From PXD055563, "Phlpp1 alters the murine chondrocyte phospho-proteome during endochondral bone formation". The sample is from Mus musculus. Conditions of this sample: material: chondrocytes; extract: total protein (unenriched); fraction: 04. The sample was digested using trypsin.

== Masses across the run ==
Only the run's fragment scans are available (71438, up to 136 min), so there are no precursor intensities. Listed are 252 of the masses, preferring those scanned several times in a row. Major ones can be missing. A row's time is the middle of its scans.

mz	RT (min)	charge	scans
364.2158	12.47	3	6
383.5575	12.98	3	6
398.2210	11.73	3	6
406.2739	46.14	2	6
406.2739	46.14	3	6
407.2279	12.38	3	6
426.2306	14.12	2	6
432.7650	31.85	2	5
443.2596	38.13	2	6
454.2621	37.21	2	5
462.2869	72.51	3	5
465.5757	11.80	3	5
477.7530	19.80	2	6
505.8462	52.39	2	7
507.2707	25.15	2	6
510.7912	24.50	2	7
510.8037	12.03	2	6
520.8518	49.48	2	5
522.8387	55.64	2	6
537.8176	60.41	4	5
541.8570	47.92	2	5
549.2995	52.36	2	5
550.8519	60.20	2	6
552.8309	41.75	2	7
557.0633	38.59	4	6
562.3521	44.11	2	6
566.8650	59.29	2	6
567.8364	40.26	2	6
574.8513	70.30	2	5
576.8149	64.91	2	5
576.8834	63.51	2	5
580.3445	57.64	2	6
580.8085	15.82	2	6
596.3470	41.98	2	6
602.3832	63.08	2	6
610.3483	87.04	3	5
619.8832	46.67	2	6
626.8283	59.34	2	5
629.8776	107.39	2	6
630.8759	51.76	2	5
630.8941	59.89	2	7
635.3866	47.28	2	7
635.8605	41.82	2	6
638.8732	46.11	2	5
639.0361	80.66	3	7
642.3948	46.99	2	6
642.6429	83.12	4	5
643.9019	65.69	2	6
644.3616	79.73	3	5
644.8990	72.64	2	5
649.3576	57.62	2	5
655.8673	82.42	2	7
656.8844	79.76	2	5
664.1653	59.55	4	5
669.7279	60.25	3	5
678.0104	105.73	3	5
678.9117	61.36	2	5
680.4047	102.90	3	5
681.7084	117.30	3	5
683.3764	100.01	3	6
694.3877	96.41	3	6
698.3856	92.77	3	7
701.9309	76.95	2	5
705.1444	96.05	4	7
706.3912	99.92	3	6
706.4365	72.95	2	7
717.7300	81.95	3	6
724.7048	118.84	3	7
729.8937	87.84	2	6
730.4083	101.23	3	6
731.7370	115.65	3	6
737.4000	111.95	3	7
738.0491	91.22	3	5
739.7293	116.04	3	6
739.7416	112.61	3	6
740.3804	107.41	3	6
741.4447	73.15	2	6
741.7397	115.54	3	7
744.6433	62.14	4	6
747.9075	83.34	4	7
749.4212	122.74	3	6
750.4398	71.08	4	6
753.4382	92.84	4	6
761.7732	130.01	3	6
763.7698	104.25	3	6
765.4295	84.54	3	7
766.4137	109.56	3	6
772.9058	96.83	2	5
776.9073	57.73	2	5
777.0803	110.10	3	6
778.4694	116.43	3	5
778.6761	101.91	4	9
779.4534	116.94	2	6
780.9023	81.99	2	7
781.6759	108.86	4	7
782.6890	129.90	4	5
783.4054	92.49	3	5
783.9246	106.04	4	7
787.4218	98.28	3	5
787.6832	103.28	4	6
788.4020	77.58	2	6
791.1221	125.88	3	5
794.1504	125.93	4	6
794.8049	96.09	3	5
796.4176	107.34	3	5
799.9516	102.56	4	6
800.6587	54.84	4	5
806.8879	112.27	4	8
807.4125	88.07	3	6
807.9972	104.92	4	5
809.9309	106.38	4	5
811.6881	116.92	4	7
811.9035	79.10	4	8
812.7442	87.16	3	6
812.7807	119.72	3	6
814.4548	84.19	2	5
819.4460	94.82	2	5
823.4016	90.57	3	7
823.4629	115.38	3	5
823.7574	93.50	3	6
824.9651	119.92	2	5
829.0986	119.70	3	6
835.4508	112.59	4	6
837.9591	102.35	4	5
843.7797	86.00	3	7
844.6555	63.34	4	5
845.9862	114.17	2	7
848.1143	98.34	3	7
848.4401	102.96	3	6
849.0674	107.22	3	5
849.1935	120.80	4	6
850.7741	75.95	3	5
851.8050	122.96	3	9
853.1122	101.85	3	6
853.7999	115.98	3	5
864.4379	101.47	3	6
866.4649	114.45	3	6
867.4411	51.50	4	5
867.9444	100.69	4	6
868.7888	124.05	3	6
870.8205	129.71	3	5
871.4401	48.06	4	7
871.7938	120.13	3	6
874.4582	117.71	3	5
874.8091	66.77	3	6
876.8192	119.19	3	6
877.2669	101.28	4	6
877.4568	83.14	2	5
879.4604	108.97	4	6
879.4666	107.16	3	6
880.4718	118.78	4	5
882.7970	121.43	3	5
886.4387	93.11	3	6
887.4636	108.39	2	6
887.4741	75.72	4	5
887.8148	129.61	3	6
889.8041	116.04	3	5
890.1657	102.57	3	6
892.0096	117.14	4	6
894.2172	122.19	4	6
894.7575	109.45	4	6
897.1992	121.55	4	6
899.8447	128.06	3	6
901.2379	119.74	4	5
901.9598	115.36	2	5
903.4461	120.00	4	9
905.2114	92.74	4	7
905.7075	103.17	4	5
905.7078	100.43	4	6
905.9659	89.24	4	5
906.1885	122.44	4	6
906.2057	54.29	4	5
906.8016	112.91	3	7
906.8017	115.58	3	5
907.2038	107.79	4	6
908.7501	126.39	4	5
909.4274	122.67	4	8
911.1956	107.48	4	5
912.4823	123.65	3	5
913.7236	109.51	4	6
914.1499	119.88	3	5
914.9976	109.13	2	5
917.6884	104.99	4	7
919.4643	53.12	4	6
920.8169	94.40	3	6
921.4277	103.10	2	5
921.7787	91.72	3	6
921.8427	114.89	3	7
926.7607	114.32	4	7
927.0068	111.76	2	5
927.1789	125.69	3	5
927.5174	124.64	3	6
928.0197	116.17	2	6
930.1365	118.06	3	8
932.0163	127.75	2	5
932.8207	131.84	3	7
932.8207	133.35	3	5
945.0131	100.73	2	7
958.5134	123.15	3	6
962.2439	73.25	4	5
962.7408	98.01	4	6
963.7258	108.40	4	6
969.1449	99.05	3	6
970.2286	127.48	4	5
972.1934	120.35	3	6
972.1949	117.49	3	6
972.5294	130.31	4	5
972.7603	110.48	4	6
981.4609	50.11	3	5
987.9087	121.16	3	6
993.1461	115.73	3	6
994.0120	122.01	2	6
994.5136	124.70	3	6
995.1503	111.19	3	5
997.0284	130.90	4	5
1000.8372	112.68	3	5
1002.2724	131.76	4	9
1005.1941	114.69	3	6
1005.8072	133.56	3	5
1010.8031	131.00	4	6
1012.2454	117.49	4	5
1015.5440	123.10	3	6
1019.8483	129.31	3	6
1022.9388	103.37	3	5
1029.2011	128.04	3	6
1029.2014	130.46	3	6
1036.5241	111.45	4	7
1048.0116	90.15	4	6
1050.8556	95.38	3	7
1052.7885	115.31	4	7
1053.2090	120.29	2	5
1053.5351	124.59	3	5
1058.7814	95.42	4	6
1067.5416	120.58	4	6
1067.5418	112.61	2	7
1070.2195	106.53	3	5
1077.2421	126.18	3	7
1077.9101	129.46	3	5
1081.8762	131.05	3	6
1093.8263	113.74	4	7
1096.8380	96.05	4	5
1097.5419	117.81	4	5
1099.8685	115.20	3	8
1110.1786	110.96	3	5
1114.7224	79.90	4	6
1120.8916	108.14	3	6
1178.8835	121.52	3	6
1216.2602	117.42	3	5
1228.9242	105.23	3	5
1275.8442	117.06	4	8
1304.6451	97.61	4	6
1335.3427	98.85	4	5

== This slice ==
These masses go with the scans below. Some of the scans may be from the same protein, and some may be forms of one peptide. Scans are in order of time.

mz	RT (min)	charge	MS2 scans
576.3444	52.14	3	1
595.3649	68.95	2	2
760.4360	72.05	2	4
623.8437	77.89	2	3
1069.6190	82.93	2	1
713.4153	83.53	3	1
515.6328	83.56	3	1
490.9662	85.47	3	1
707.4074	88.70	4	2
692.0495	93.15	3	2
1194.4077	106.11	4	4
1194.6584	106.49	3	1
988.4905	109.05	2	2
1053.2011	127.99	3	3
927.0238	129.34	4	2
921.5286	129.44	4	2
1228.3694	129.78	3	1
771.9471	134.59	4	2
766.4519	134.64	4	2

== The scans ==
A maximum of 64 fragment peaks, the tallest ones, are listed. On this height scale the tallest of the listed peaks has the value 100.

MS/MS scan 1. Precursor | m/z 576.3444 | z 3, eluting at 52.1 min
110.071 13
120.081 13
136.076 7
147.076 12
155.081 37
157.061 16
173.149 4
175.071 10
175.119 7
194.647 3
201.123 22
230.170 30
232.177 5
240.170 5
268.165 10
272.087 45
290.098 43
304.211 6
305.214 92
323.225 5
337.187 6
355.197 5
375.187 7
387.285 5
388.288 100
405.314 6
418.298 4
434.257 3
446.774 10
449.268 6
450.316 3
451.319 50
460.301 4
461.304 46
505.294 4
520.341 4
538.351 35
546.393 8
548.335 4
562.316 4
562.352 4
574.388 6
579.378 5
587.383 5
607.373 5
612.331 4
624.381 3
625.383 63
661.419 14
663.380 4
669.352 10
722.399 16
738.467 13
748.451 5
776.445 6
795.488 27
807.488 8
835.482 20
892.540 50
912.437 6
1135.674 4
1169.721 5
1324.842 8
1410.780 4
Matched peaks:
mz,ion
451.319,y1 +K[TMTpro]
538.351,y2 +S
625.383,y3 +S
738.467,y4 +L
795.488,y5 +G
892.540,y6 +P
446.774,y6^2
1324.842,y7 +K[TMTpro]
175.071,b2 +SS
290.098,b3 +D
835.482,b5 +IK[TMTpro]
520.341,y2-H2O
607.373,y3-H2O
157.061,b2-H2O
272.087,b3-H2O
147.076,a2
807.488,a5
155.081,int(PG)
201.123,int(LS)
268.165,int(PGL)
355.197,int(PGLS)
546.393,int(IK[TMTpro])
587.383,int(K[TMTpro]PG)
661.419,int(DIK[TMTpro])
748.451,int(SDIK[TMTpro])
305.214,intact tag
Best candidate: SSDIK[TMTpro]PGLSSK[TMTpro]
Confidence: 99%
Protein: FMR1-interacting protein NUFIP2 (Nufip2, Q5F2E7)

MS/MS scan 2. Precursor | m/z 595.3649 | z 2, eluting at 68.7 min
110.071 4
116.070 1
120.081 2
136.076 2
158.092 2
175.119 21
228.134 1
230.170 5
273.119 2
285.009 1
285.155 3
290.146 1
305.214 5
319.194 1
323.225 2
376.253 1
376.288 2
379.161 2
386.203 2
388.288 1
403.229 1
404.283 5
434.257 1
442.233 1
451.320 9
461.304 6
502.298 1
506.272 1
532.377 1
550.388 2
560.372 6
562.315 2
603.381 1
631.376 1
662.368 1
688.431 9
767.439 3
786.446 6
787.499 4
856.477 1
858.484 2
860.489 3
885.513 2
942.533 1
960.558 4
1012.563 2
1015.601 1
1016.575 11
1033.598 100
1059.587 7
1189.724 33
Matched peaks:
mz,ion
175.119,y1 +R
290.146,y2 +D
403.229,y3 +L
502.298,y4 +V
786.446,y7 +GVQ
404.283,b1 +[TMTpro]-V
461.304,b2 +G
560.372,b3 +V
688.431,b4 +Q
787.499,b5 +V
1015.601,b7 +LD
158.092,y1-NH3
273.119,y2-NH3
386.203,y3-NH3
376.288,a1
532.377,a3
1189.724,parent
285.155,int(GVQ)
305.214,intact tag
Best candidate: [TMTpro]-VGVQVLDR
Confidence: 99%
Protein: Protein O-glucosyltransferase 2 (Poglut2, Q9JHP7)

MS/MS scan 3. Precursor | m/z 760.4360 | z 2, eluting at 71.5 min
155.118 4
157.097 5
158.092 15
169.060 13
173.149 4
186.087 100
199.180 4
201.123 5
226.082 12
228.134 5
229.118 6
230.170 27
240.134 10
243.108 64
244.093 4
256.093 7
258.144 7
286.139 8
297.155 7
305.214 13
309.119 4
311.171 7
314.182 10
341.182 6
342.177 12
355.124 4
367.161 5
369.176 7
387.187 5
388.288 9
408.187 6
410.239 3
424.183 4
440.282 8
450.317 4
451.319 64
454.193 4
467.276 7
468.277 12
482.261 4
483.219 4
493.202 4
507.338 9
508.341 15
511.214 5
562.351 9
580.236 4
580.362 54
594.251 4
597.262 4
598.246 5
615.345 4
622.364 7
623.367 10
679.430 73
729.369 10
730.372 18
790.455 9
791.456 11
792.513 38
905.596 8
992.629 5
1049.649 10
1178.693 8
Matched peaks:
mz,ion
451.319,y1 +K[TMTpro]
580.362,y2 +E
679.430,y3 +V
792.513,y4 +I
905.596,y5 +L
992.629,y6 +S
1049.649,y7 +G
1178.693,y8 +E
186.087,b2 +NA
243.108,b3 +G
342.177,b4 +V
562.351,y2-H2O
169.060,b2-NH3
226.082,b3-NH3
454.193,b5-NH3
511.214,b6-NH3
597.262,b7-H2O
598.246,b7-NH3
158.092,a2
314.182,a4
157.097,int(GV)
201.123,int(SL)
228.134,int(AGV)
229.118,int(VE)
240.134,int(GSL-H2O)
258.144,int(GSL)
286.139,int(GVE)
387.187,int(EGSL)
305.214,intact tag
Best candidate: NAGVEGSLIVEK[TMTpro]
Confidence: 99%
Protein: 60 kDa heat shock protein, mitochondrial (Hspd1, P63038)

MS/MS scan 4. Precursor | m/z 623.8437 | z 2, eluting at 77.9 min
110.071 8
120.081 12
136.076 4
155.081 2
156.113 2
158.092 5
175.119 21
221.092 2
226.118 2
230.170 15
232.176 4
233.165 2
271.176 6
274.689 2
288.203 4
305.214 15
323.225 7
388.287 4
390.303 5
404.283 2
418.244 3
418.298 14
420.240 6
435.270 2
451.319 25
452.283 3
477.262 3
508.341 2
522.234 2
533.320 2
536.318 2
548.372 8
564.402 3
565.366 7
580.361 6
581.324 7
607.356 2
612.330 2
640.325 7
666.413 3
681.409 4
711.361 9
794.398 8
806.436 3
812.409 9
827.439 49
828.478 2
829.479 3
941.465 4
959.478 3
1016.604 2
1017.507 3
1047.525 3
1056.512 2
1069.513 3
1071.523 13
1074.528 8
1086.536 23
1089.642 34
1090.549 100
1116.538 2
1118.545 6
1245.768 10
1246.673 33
Matched peaks:
mz,ion
175.119,y1 +R
288.203,y2 +L
435.270,y3 +F
536.318,y4 +T
607.356,y5 +A
827.439,y7 +GY
420.240,b1 +[TMTpro]-D
477.262,b2 +G
640.325,b3 +Y
711.361,b4 +A
812.409,b5 +T
959.478,b6 +F
158.092,y1-NH3
271.176,y2-NH3
418.244,y3-NH3
794.398,b5-H2O
941.465,b6-H2O
612.330,a3
1246.673,parent
120.081,immonium F
136.076,immonium Y
305.214,intact tag
Best candidate: [TMTpro]-DGYATFLR
Confidence: 99%
Protein: Intraflagellar transport protein 25 homolog (Ift25, Q9D6H2)

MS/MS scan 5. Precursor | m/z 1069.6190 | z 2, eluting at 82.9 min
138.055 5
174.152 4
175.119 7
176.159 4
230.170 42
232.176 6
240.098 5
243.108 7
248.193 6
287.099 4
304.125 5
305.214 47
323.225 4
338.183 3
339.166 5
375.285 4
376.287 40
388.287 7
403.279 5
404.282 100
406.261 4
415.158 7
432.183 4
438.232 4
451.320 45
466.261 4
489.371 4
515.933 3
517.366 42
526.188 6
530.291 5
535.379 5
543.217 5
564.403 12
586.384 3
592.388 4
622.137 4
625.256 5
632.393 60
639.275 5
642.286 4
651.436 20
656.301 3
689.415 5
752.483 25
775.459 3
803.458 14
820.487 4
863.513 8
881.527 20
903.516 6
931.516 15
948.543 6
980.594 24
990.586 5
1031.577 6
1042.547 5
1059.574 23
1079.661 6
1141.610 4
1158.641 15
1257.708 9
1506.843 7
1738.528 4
Matched peaks:
mz,ion
451.320,y1 +K[TMTpro]
564.403,y2 +L
651.436,y3 +S
752.483,y4 +T
881.527,y5 +E
980.594,y6 +V
1079.661,y7 +V
1506.843,y11
404.282,b1 +[TMTpro]-V
517.366,b2 +L
632.393,b3 +N[Deamidated]
689.415,b4 +G
803.458,b5 +N
931.516,b6 +Q
1059.574,b7 +Q
1158.641,b8 +V
1257.708,b9 +V
863.513,y5-H2O
1042.547,b7-NH3
1141.610,b8-NH3
376.287,a1
489.371,a2
775.459,a5
903.516,a6
1031.577,a7
243.108,int(NQ)
287.099,int(N[Deamidated]GN)
415.158,int(N[Deamidated]GNQ)
305.214,intact tag
Best candidate: [TMTpro]-VLN[Deamidated]GNQQVVETSLK[TMTpro]
Confidence: 99%
Protein: FMR1-interacting protein NUFIP2 (Nufip2, Q5F2E7)

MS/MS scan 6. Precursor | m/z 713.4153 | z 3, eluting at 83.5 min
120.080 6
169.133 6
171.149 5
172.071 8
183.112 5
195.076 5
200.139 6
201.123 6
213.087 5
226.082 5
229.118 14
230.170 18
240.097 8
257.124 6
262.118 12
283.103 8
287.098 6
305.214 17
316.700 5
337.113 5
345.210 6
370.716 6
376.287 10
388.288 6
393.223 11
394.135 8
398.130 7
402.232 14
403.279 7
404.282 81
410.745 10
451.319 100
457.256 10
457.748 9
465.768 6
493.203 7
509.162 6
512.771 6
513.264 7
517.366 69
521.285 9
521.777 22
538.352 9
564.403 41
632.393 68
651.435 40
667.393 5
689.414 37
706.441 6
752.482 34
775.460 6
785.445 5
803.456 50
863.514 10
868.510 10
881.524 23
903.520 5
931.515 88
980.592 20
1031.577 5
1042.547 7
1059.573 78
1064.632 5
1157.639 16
The same neutral mass as scan 5, in a different charge state. The peaks in common include that scan's b6, b7, y1, y2, y3, y4, y5 and y6.
Matched peaks:
mz,ion
451.319,y1 +K[TMTpro]
564.403,y2 +L
651.435,y3 +S
752.482,y4 +T
881.524,y5 +E
980.592,y6 +V
404.282,b1 +[TMTpro]-V
517.366,b2 +L
632.393,b3 +N[Deamidated]
689.414,b4 +G
803.456,b5 +N
931.515,b6 +Q
1059.573,b7 +Q
863.514,y5-H2O
785.445,b5-H2O
1042.547,b7-NH3
376.287,a1
775.460,a5
903.520,a6
1031.577,a7
172.071,int(GN)
183.112,int(SL-H2O)
201.123,int(SL)
229.118,int(LN[Deamidated])
257.124,int(QQ)
287.098,int(N[Deamidated]GN)
305.214,intact tag
Best candidate: [TMTpro]-VLN[Deamidated]GNQQVVETSLK[TMTpro]
Confidence: 99%
Protein: FMR1-interacting protein NUFIP2 (Nufip2, Q5F2E7)

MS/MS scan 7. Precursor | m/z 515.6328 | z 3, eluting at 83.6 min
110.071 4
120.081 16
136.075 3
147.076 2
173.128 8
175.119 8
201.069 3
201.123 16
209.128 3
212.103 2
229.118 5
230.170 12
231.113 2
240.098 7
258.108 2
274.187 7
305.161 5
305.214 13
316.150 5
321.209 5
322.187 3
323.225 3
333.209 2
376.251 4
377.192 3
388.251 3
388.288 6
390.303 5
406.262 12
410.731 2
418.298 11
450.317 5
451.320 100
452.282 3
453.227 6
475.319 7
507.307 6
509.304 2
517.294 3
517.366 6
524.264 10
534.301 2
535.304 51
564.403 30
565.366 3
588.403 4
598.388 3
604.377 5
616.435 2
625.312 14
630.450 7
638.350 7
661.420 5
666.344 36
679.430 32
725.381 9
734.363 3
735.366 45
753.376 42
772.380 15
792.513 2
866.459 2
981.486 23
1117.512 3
Matched peaks:
mz,ion
451.320,y1 +K[TMTpro]
564.403,y2 +L
679.430,y3 +D
792.513,y4 +L
406.262,b1 +[TMTpro]-T
535.304,b2 +E
666.344,b3 +M
753.376,b4 +S
866.459,b5 +L
981.486,b6 +D
661.420,y3-H2O
388.251,y4-NH3^2
517.294,b2-H2O
735.366,b4-H2O
507.307,a2
638.350,a3
725.381,a4
173.128,int(SL-CO)
201.123,int(SL)
229.118,int(LD)
316.150,int(SLD)
305.214,intact tag
Best candidate: [TMTpro]-TEMSLDLK[TMTpro]
Confidence: 99%
Protein: Transport and Golgi organization protein 1 homolog (Mia3, Q8BI84)

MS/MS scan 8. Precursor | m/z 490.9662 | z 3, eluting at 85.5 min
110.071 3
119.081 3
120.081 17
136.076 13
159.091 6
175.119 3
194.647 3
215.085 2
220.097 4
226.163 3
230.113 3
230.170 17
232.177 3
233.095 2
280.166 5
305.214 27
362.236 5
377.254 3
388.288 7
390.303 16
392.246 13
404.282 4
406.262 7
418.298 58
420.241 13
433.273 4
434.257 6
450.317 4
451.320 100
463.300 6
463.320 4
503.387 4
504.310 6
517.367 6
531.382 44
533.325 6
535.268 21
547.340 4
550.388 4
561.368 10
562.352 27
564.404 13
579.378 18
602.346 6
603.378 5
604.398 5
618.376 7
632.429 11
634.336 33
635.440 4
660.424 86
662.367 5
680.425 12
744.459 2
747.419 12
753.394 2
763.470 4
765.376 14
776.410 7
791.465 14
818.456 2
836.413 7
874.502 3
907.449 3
Matched peaks:
mz,ion
451.320,y1 +K[TMTpro]
226.163,y1^2
579.378,y2 +Q
680.425,y3 +T
418.298,b1 +[TMTpro]-L
531.382,b2 +L
660.424,b3 +E
791.465,b4 +M
561.368,y2-H2O
562.352,y2-NH3
874.502,b5-H2O
390.303,a1
503.387,a2
632.429,a3
763.470,a4
215.085,int(MT-H2O)
230.113,int(TQ)
233.095,int(MT)
305.214,intact tag
Best candidate: [TMTpro]-LLEMTQK[TMTpro]
Confidence: 99%
Protein: Transport and Golgi organization protein 1 homolog (Mia3, Q8BI84)

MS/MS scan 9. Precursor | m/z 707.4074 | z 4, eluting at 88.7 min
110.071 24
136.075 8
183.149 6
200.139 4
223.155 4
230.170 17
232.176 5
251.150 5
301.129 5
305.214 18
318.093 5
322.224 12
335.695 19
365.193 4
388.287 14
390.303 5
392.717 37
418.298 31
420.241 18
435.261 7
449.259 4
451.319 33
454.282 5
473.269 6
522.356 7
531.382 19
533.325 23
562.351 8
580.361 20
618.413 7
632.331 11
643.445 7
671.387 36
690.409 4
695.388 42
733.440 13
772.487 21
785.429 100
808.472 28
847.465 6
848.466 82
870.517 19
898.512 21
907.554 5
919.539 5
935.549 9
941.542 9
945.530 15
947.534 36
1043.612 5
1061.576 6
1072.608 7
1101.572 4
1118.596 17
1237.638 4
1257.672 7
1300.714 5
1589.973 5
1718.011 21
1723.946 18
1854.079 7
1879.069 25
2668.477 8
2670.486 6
Matched peaks:
mz,ion
451.319,y1 +K[TMTpro]
580.361,y2 +E
695.388,y3 +D
808.472,y4 +I
945.530,y5 +H
473.269,y5^2
1237.638,y7 +EY
418.298,b1 +[TMTpro]-I
531.382,b2 +L
618.413,b3 +S
733.440,b4 +D
848.466,b5 +D
947.534,b6 +V
1589.973,b9 +PIK[TMTpro]
941.542,b11^2 +EY
562.351,y2-H2O
390.303,a1
919.539,a6
318.093,int(SDD)
643.445,int(PIK[TMTpro])
772.487,int(PIK[TMTpro]E)
935.549,int(PIK[TMTpro]EY)
1072.608,int(PIK[TMTpro]EYH)
110.071,immonium H
136.075,immonium Y
305.214,intact tag
Best candidate: [TMTpro]-ILSDDVPIK[TMTpro]EYHIDEK[TMTpro]
Confidence: 99%
Protein: UV excision repair protein RAD23 homolog A (Rad23a, P54726)

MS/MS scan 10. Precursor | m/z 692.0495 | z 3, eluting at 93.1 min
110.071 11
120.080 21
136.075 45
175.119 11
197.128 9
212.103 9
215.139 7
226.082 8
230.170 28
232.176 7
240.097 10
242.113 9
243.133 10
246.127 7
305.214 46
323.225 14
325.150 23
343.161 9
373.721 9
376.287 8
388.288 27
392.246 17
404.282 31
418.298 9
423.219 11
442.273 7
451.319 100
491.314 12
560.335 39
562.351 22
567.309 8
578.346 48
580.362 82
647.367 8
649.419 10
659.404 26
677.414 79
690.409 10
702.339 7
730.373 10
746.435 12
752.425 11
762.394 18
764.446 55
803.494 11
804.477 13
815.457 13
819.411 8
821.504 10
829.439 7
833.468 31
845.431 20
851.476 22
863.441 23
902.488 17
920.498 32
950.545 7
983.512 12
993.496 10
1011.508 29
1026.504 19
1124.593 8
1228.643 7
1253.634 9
Matched peaks:
mz,ion
451.319,y1 +K[TMTpro]
580.362,y2 +E
821.504,y4 +QL
950.545,y5 +E
404.282,b1 +[TMTpro]-V
491.314,b2 +S
578.346,b3 +S
677.414,b4 +V
764.446,b5 +S
851.476,b6 +S
1011.508,b7 +C[Carbamidomethyl]
1124.593,b8 +L
1253.634,b9 +E
562.351,y2-H2O
803.494,y4-H2O
804.477,y4-NH3
560.335,b3-H2O
659.404,b4-H2O
746.435,b5-H2O
833.468,b6-H2O
993.496,b7-H2O
376.287,a1
649.419,a4
983.512,a7
215.139,int(LE-CO)
243.133,int(LE)
305.214,intact tag
Best candidate: [TMTpro]-VSSVSSC[Carbamidomethyl]LEQLEK[TMTpro]
Confidence: 99%
Protein: Huntingtin-interacting protein 1 (Hip1, Q8VD75)

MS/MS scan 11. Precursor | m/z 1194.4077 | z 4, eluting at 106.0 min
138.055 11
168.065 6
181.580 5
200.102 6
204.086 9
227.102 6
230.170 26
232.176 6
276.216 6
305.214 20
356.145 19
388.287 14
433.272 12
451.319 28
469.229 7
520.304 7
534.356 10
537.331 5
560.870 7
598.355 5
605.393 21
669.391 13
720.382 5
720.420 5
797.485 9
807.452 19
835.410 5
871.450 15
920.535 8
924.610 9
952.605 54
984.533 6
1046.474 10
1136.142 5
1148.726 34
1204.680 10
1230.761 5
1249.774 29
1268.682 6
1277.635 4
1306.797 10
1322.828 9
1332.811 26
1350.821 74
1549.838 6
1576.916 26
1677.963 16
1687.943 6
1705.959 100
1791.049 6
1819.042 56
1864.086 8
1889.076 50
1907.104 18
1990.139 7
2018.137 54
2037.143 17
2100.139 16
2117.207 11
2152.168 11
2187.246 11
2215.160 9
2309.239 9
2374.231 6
Matched peaks:
mz,ion
451.319,y1 +K[TMTpro]
598.355,y2 +M[Oxidation]
669.391,y3 +A
871.450,y5 +SD
984.533,y6 +I
1268.682,y9 +GNI
433.272,b1 +[TMTpro]-Q
520.304,b2 +S
952.605,b3 +K[TMTpro]
1148.726,b5 +PV
1249.774,b6 +T
1350.821,b7 +T
1576.916,b9 +PE
1705.959,b10 +E
1819.042,b11 +I
2018.137,b13 +AQ
2117.207,b14 +V
534.356,y2-CH4SO
605.393,y3-CH4SO
720.420,y4-CH4SO
807.452,y5-CH4SO
920.535,y6-CH4SO
1204.680,y9-CH4SO
2037.143,y14-CH4SO
1332.811,b7-H2O
1687.943,b10-H2O
1136.142,b16-H2O^2
924.610,a3
1322.828,a7
1677.963,a10
1791.049,a11
1990.139,a13
200.102,int(AQ)
227.102,int(PE)
356.145,int(PEE)
469.229,int(PEEI)
720.382,int(GDK[TMTpro]D)
305.214,intact tag
Best candidate: [TMTpro]-QSK[TMTpro]PVTTPEEIAQVATISANGDK[TMTpro]DIGNIISDAM[Oxidation]K[TMTpro]
Confidence: 99%
Protein: 60 kDa heat shock protein, mitochondrial (Hspd1, P63038)

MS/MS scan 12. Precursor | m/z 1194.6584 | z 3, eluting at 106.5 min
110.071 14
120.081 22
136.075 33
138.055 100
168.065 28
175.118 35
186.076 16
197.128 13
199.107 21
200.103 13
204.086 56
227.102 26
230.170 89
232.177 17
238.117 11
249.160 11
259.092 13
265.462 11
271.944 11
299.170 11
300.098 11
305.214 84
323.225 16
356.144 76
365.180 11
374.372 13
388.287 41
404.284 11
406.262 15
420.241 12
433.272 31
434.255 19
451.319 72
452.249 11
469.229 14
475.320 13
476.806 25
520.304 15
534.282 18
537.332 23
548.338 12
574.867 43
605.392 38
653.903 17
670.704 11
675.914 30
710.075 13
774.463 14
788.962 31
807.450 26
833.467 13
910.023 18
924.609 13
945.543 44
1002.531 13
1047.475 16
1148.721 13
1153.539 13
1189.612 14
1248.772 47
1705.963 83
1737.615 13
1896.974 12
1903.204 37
Against scan 11, the neutral mass is about 1192.65 Da lighter. The peaks in common include that scan's b1, b2, b5 and b10.
Matched peaks:
mz,ion
433.272,b1 +[TMTpro]-Q
520.304,b2 +S
476.806,b3^2 +K[TMTpro]
1148.721,b5 +PV
574.867,b5^2
675.914,b7^2 +TT
788.962,b9^2 +PE
1705.963,b10 +E
910.023,b11^2 +I
945.543,b12^2 +A
833.467,y5-H2O
924.609,a3
299.170,int(AQV)
356.144,int(PEE)
469.229,int(PEEI)
305.214,intact tag
Best candidate: [TMTpro]-QSK[TMTpro]PVTTPEEIAQVATISANGDK[TMTpro]DIG
Confidence: 70%
Protein: 60 kDa heat shock protein, mitochondrial (Hspd1, P63038), if the peptide is right

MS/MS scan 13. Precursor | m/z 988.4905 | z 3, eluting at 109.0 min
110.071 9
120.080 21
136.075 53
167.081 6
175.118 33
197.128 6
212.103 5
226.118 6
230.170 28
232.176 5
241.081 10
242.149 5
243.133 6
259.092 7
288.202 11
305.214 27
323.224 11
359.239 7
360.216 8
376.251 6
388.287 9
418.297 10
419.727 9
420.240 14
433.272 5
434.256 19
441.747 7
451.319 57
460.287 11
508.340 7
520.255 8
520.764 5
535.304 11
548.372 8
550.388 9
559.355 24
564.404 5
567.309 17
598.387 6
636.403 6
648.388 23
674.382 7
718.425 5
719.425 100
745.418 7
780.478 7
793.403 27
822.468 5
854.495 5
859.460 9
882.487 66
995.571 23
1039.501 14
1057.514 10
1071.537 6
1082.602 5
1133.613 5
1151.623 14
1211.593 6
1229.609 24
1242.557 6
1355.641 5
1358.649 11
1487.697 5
Matched peaks:
mz,ion
175.118,y1 +R
288.202,y2 +L
359.239,y3 +A
460.287,y4 +T
559.355,y5 +V
674.382,y6 +D
745.418,y7 +A
859.460,y8 +N
434.256,b1 +[TMTpro]-E
535.304,b2 +T
648.388,b3 +L
719.425,b4 +A
882.487,b5 +Y
995.571,b6 +L
1082.602,b7 +S
1071.537,y10-CH4SO
1229.609,y12-CH4SO
1358.649,y13-CH4SO
1487.697,y14-CH4SO
1151.623,b8-H2O
854.495,a5
241.081,int(EE-H2O)
243.133,int(LE)
259.092,int(EE)
136.075,immonium Y
305.214,intact tag
Best candidate: [TMTpro]-ETLAYLSSLEEEGTM[Oxidation]ENADVTALR selected as M+1
Confidence: 99%
Protein: Huntingtin-interacting protein 1 (Hip1, Q8VD75)

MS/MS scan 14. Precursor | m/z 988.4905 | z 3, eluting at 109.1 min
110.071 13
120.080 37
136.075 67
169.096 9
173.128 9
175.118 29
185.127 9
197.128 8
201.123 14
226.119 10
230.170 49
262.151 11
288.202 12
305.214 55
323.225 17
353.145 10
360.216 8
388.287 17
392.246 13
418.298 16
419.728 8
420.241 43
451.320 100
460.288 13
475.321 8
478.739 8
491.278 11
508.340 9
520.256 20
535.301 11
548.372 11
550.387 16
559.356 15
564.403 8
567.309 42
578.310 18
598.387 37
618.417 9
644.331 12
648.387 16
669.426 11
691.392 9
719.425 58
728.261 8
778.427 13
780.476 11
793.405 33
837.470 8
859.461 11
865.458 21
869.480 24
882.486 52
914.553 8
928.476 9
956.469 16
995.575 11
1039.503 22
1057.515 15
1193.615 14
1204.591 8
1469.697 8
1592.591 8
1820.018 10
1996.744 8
Matched peaks:
mz,ion
175.118,y1 +R
288.202,y2 +L
460.288,y4 +TA
559.356,y5 +V
859.461,y8 +NAD
535.301,b2 +[TMTpro]-ET
648.387,b3 +L
719.425,b4 +A
882.486,b5 +Y
995.575,b6 +L
136.075,immonium Y
305.214,intact tag
Best candidate: [TMTpro]-ETLAYLSSLEEEGTM[Oxidation]ENADVTALR selected as M+1
Confidence: 90%
Protein: Huntingtin-interacting protein 1 (Hip1, Q8VD75)

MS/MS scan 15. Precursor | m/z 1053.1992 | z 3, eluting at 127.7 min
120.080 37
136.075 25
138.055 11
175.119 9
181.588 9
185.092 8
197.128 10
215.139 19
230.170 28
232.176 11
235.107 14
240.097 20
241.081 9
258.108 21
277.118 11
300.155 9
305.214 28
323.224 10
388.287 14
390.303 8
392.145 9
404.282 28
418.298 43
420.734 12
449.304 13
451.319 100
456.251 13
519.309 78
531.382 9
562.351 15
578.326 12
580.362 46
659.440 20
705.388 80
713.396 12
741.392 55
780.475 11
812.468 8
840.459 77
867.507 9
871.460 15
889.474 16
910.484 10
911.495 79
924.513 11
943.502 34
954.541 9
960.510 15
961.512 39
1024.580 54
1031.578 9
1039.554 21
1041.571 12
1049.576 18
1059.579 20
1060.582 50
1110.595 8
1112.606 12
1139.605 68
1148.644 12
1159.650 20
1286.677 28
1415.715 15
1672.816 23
Matched peaks:
mz,ion
451.319,y1 +K[TMTpro]
580.362,y2 +E
418.298,b1 +[TMTpro]-I
531.382,b2 +L
659.440,b3 +Q
1049.576,b7
1148.644,b8 +V
562.351,y2-H2O
390.303,a1
120.080,immonium F
136.075,immonium Y
305.214,intact tag
Best candidate: [TMTpro]-ILQSSSEVGYDAM[Oxidation]LGDFVN[Deamidated]MVEK[TMTpro]
Confidence: 30%
Protein: 60 kDa heat shock protein, mitochondrial (Hspd1, P63038), if the peptide is right

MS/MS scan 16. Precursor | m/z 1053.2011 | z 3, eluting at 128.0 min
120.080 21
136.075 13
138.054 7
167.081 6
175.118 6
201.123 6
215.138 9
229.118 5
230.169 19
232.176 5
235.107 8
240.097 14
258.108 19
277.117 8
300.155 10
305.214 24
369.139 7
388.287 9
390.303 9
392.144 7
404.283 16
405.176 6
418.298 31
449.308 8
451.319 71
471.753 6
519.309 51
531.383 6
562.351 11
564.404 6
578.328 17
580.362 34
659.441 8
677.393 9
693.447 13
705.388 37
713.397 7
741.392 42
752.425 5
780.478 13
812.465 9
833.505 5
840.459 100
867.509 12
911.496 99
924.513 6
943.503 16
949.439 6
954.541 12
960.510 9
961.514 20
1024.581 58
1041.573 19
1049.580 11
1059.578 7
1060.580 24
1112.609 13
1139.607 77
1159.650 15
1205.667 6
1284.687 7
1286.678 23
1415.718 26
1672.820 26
Matched peaks:
mz,ion
451.319,y1 +K[TMTpro]
580.362,y2 +E
418.298,b1 +[TMTpro]-I
531.383,b2 +L
659.441,b3 +Q
833.505,b5 +SS
1049.580,b7 +SE
1205.667,b9 +VG
562.351,y2-H2O
390.303,a1
120.080,immonium F
136.075,immonium Y
305.214,intact tag
Best candidate: [TMTpro]-ILQSSSEVGYDAM[Oxidation]LGDFVN[Deamidated]MVEK[TMTpro]
Confidence: 30%
Protein: 60 kDa heat shock protein, mitochondrial (Hspd1, P63038), if the peptide is right

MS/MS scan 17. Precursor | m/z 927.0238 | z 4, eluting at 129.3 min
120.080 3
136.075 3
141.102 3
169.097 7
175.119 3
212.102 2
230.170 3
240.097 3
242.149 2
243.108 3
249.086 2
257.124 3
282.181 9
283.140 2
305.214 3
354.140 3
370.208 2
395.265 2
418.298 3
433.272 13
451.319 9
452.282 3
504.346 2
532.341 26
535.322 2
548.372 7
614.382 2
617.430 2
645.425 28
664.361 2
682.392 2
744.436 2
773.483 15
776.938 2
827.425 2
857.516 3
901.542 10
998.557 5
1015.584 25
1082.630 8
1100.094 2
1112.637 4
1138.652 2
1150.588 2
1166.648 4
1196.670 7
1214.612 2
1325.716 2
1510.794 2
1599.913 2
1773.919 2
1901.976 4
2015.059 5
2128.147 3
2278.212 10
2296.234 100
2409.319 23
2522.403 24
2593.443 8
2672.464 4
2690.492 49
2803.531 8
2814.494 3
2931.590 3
Matched peaks: no assignments
Best candidate: unknown

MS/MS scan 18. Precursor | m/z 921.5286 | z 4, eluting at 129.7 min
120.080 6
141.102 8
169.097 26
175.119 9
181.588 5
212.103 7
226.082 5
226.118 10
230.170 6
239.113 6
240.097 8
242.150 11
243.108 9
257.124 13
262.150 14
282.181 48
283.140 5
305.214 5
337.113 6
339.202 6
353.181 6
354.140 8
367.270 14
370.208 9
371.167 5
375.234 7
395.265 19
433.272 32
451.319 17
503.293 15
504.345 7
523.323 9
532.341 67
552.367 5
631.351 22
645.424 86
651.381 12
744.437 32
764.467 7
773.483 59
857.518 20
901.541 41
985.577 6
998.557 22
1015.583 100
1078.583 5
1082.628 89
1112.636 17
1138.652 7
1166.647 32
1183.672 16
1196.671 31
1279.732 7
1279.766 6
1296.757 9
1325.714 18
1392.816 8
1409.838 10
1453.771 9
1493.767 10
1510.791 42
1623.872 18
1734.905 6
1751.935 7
Matched peaks:
mz,ion
175.119,y1 +R
262.150,y2 +S
375.234,y3 +I
503.293,y4 +Q
631.351,y5 +Q
744.437,y6 +L
857.518,y7 +L
985.577,y8 +Q
1082.628,y9 +P
1196.671,y10 +N
1325.714,y11 +E
1453.771,y12 +Q
1510.791,y13 +G
1623.872,y14 +L
1751.935,y15 +Q
433.272,b1 +[TMTpro]-Q
532.341,b2 +V
645.424,b3 +I
773.483,b4 +Q
901.541,b5 +Q
1015.583,b6 +N
1112.636,b7 +P
1183.672,b8 +A
1296.757,b9 +L
1409.838,b10 +L
1493.767,y13-NH3
1734.905,y15-NH3
998.557,b6-NH3
1166.647,b8-NH3
1279.732,b9-NH3
1392.816,b10-NH3
504.345,a2
141.102,int(PA-CO)
169.097,int(PA)
212.103,int(NP)
226.118,int(PQ)
242.150,int(IQ)
243.108,int(QN)
257.124,int(QQ)
282.181,int(PAL)
283.140,int(NPA)
339.202,int(PQL)
370.208,int(IQQ)
371.167,int(QQN)
395.265,int(PALL)
523.323,int(PALLQ)
651.381,int(PALLQQ)
305.214,intact tag
Best candidate: [TMTpro]-QVIQQNPALLPALLQQLGQENPQLLQQISR
Confidence: 99%
Protein: UV excision repair protein RAD23 homolog A (Rad23a, P54726)

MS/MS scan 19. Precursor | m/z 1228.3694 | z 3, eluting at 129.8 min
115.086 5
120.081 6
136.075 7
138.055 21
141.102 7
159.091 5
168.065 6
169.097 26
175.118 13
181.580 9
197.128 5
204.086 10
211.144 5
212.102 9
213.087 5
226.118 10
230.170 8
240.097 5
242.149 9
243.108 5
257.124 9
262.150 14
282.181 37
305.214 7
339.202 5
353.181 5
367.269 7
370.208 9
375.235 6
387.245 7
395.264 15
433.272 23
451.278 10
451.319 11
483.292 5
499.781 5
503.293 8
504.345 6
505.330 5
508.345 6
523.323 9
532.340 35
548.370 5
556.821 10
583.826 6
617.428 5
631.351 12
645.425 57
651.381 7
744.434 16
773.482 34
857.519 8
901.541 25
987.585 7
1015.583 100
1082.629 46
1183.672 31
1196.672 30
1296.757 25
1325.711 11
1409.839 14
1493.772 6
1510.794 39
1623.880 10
The same neutral mass as scan 18, in a different charge state and at about the same time. Shared peaks include that scan's y5, y6, y7, y9, y10, y11, y13 and y14.
Matched peaks:
mz,ion
175.118,y1 +R
262.150,y2 +S
375.235,y3 +I
503.293,y4 +Q
631.351,y5 +Q
744.434,y6 +L
857.519,y7 +L
1082.629,y9 +PQ
1196.672,y10 +N
1325.711,y11 +E
1510.794,y13 +GQ
1623.880,y14 +L
433.272,b1 +[TMTpro]-Q
532.340,b2 +V
645.425,b3 +I
773.482,b4 +Q
901.541,b5 +Q
1015.583,b6 +N
1183.672,b8 +PA
1296.757,b9 +L
1409.839,b10 +L
1493.772,y13-NH3
504.345,a2
617.428,a3
987.585,a6
141.102,int(PA-CO)
169.097,int(PA)
211.144,int(LP)
212.102,int(NP)
226.118,int(PQ)
242.149,int(IQ)
243.108,int(QN)
257.124,int(QQ)
282.181,int(PAL)
339.202,int(PQL)
370.208,int(IQQ)
395.264,int(PALL)
483.292,int(LLQQ)
523.323,int(PALLQ)
651.381,int(PALLQQ)
305.214,intact tag
Best candidate: [TMTpro]-QVIQQNPALLPALLQQLGQENPQLLQQISR
Confidence: 99%
Protein: UV excision repair protein RAD23 homolog A (Rad23a, P54726)

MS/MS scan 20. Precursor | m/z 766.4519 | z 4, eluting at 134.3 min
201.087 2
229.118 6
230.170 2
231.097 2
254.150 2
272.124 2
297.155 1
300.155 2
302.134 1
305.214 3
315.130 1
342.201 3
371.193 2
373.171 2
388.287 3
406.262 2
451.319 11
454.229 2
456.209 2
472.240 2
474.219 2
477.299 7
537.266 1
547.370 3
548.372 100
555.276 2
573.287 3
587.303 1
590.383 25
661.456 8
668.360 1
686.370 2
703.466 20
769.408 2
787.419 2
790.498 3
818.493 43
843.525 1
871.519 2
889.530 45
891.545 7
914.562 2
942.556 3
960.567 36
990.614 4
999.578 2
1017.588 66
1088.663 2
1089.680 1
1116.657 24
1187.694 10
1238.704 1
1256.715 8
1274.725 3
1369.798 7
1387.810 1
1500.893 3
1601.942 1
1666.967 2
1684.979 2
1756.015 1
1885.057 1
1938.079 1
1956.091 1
Matched peaks:
mz,ion
451.319,y1 +K[TMTpro]
548.372,y2 +P
661.456,y3 +I
790.498,y4 +E
891.545,y5 +T
990.614,y6 +V
1089.680,y7 +V
406.262,b1 +[TMTpro]-T
477.299,b2 +A
590.383,b3 +L
703.466,b4 +L
818.493,b5 +D
889.530,b6 +A
960.567,b7 +A
1017.588,b8 +G
1116.657,b9 +V
1187.694,b10 +A
1274.725,b11 +S
1387.810,b12 +L
1500.893,b13 +L
1601.942,b14 +T
871.519,b6-H2O
942.556,b7-H2O
999.578,b8-H2O
1256.715,b11-H2O
1369.798,b12-H2O
1684.979,b15-H2O
1756.015,b16-H2O
1885.057,b17-H2O
1956.091,b18-H2O
1088.663,a9
201.087,int(AE)
229.118,int(LD)
231.097,int(TE)
272.124,int(AEA)
300.155,int(LDA)
302.134,int(TAE)
315.130,int(DAAG)
342.201,int(LLD)
371.193,int(LDAA)
373.171,int(TAEA)
305.214,intact tag
Best candidate: [TMTpro]-TALLDAAGVASLLTTAEAVVTEIPK[TMTpro]
Confidence: 99%
Protein: 60 kDa heat shock protein, mitochondrial (Hspd1, P63038)

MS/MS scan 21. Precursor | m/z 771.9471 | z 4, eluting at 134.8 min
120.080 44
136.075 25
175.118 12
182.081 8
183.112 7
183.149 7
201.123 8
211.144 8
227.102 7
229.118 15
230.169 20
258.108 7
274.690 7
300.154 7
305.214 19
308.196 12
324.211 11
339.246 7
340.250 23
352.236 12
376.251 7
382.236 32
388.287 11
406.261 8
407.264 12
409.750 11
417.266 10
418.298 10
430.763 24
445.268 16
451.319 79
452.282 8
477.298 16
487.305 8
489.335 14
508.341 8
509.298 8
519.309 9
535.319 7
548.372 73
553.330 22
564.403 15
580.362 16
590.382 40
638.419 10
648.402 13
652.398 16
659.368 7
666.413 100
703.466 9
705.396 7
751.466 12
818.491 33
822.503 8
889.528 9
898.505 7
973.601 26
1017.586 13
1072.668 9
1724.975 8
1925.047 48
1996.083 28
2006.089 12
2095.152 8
Against scan 20, this peptide measures about 21.98 Da heavier. Shared peaks include scan 20's b2, b3, b4, b5, b6, b8, y1 and y2.
Matched peaks:
mz,ion
451.319,y1 +K[TMTpro]
548.372,y2 +P
274.690,y2^2
406.261,b1 +[TMTpro]-T
477.298,b2 +A
590.382,b3 +L
703.466,b4 +L
818.491,b5 +D
889.528,b6 +A
1017.586,b8 +AG
1925.047,b17
1996.083,b18 +A
2095.152,b19 +V
258.108,int(DAA)
300.154,int(LDA)
305.214,intact tag
Best candidate: [TMTpro]-TALLDAAGVASLLTTAEAVVTEIPK[TMTpro] and a sodium ion in place of a proton (+21.982 Da), position not fixed by the fragments
Confidence: 90%
Protein: 60 kDa heat shock protein, mitochondrial (Hspd1, P63038)

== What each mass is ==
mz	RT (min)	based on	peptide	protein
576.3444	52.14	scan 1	SSDIK[TMTpro]PGLSSK[TMTpro]	Nufip2
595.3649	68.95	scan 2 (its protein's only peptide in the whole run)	[TMTpro]-VGVQVLDR	Poglut2 (rests on one peptide)
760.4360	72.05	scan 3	NAGVEGSLIVEK[TMTpro]	Hspd1
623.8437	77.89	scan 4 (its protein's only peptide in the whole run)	[TMTpro]-DGYATFLR	Ift25 (rests on one peptide)
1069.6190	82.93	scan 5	[TMTpro]-VLN[Deamidated]GNQQVVETSLK[TMTpro]	Nufip2
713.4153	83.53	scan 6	[TMTpro]-VLN[Deamidated]GNQQVVETSLK[TMTpro]	Nufip2
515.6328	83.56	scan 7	[TMTpro]-TEMSLDLK[TMTpro]	Mia3
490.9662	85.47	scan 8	[TMTpro]-LLEMTQK[TMTpro]	Mia3
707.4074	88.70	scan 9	[TMTpro]-ILSDDVPIK[TMTpro]EYHIDEK[TMTpro]	Rad23a
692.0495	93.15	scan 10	[TMTpro]-VSSVSSC[Carbamidomethyl]LEQLEK[TMTpro]	Hip1
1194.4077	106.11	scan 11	[TMTpro]-QSK[TMTpro]PVTTPEEIAQVATISANGDK[TMTpro]DIGNIISDAM[Oxidation]K[TMTpro]	Hspd1
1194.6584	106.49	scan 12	[TMTpro]-QSK[TMTpro]PVTTPEEIAQVATISANGDK[TMTpro]DIG (uncertain)	Hspd1, if the peptide is right
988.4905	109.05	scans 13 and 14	[TMTpro]-ETLAYLSSLEEEGTM[Oxidation]ENADVTALR selected as M+1	Hip1
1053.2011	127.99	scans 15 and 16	[TMTpro]-ILQSSSEVGYDAM[Oxidation]LGDFVN[Deamidated]MVEK[TMTpro] (only a guess)	Hspd1, if the peptide is right
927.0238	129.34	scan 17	unknown	-
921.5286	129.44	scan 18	[TMTpro]-QVIQQNPALLPALLQQLGQENPQLLQQISR	Rad23a
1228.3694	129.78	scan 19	[TMTpro]-QVIQQNPALLPALLQQLGQENPQLLQQISR	Rad23a
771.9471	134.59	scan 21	[TMTpro]-TALLDAAGVASLLTTAEAVVTEIPK[TMTpro] with a sodium ion in place of a proton (+21.982 Da) (unlocalised)	Hspd1
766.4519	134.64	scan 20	[TMTpro]-TALLDAAGVASLLTTAEAVVTEIPK[TMTpro]	Hspd1

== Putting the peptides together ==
- Scans 1, 5 and 6: 2 peptides of FMR1-interacting protein NUFIP2 (Nufip2, Q5F2E7). These scans cover residues 124-137 and 303-313 of its 692 residues.
- Scans 3, 11, 20 and 21: 3 peptides of 60 kDa heat shock protein, mitochondrial (Hspd1, P63038). These scans cover residues 158-191, 482-493 and 527-551 of its 573 residues. Scans 12, 15 and 16 may belong here too.
- Scans 7 and 8: 2 peptides of Transport and Golgi organization protein 1 homolog (Mia3, Q8BI84). These scans cover residues 271-278 and 1653-1659 of its 1930 residues.
- Scans 9, 18 and 19: 2 peptides of UV excision repair protein RAD23 homolog A (Rad23a, P54726). These scans cover residues 54-69 and 246-275 of its 363 residues.
- Scans 10, 13 and 14: 2 peptides of Huntingtin-interacting protein 1 (Hip1, Q8VD75). These scans cover residues 653-665 and 723-746 of its 1029 residues.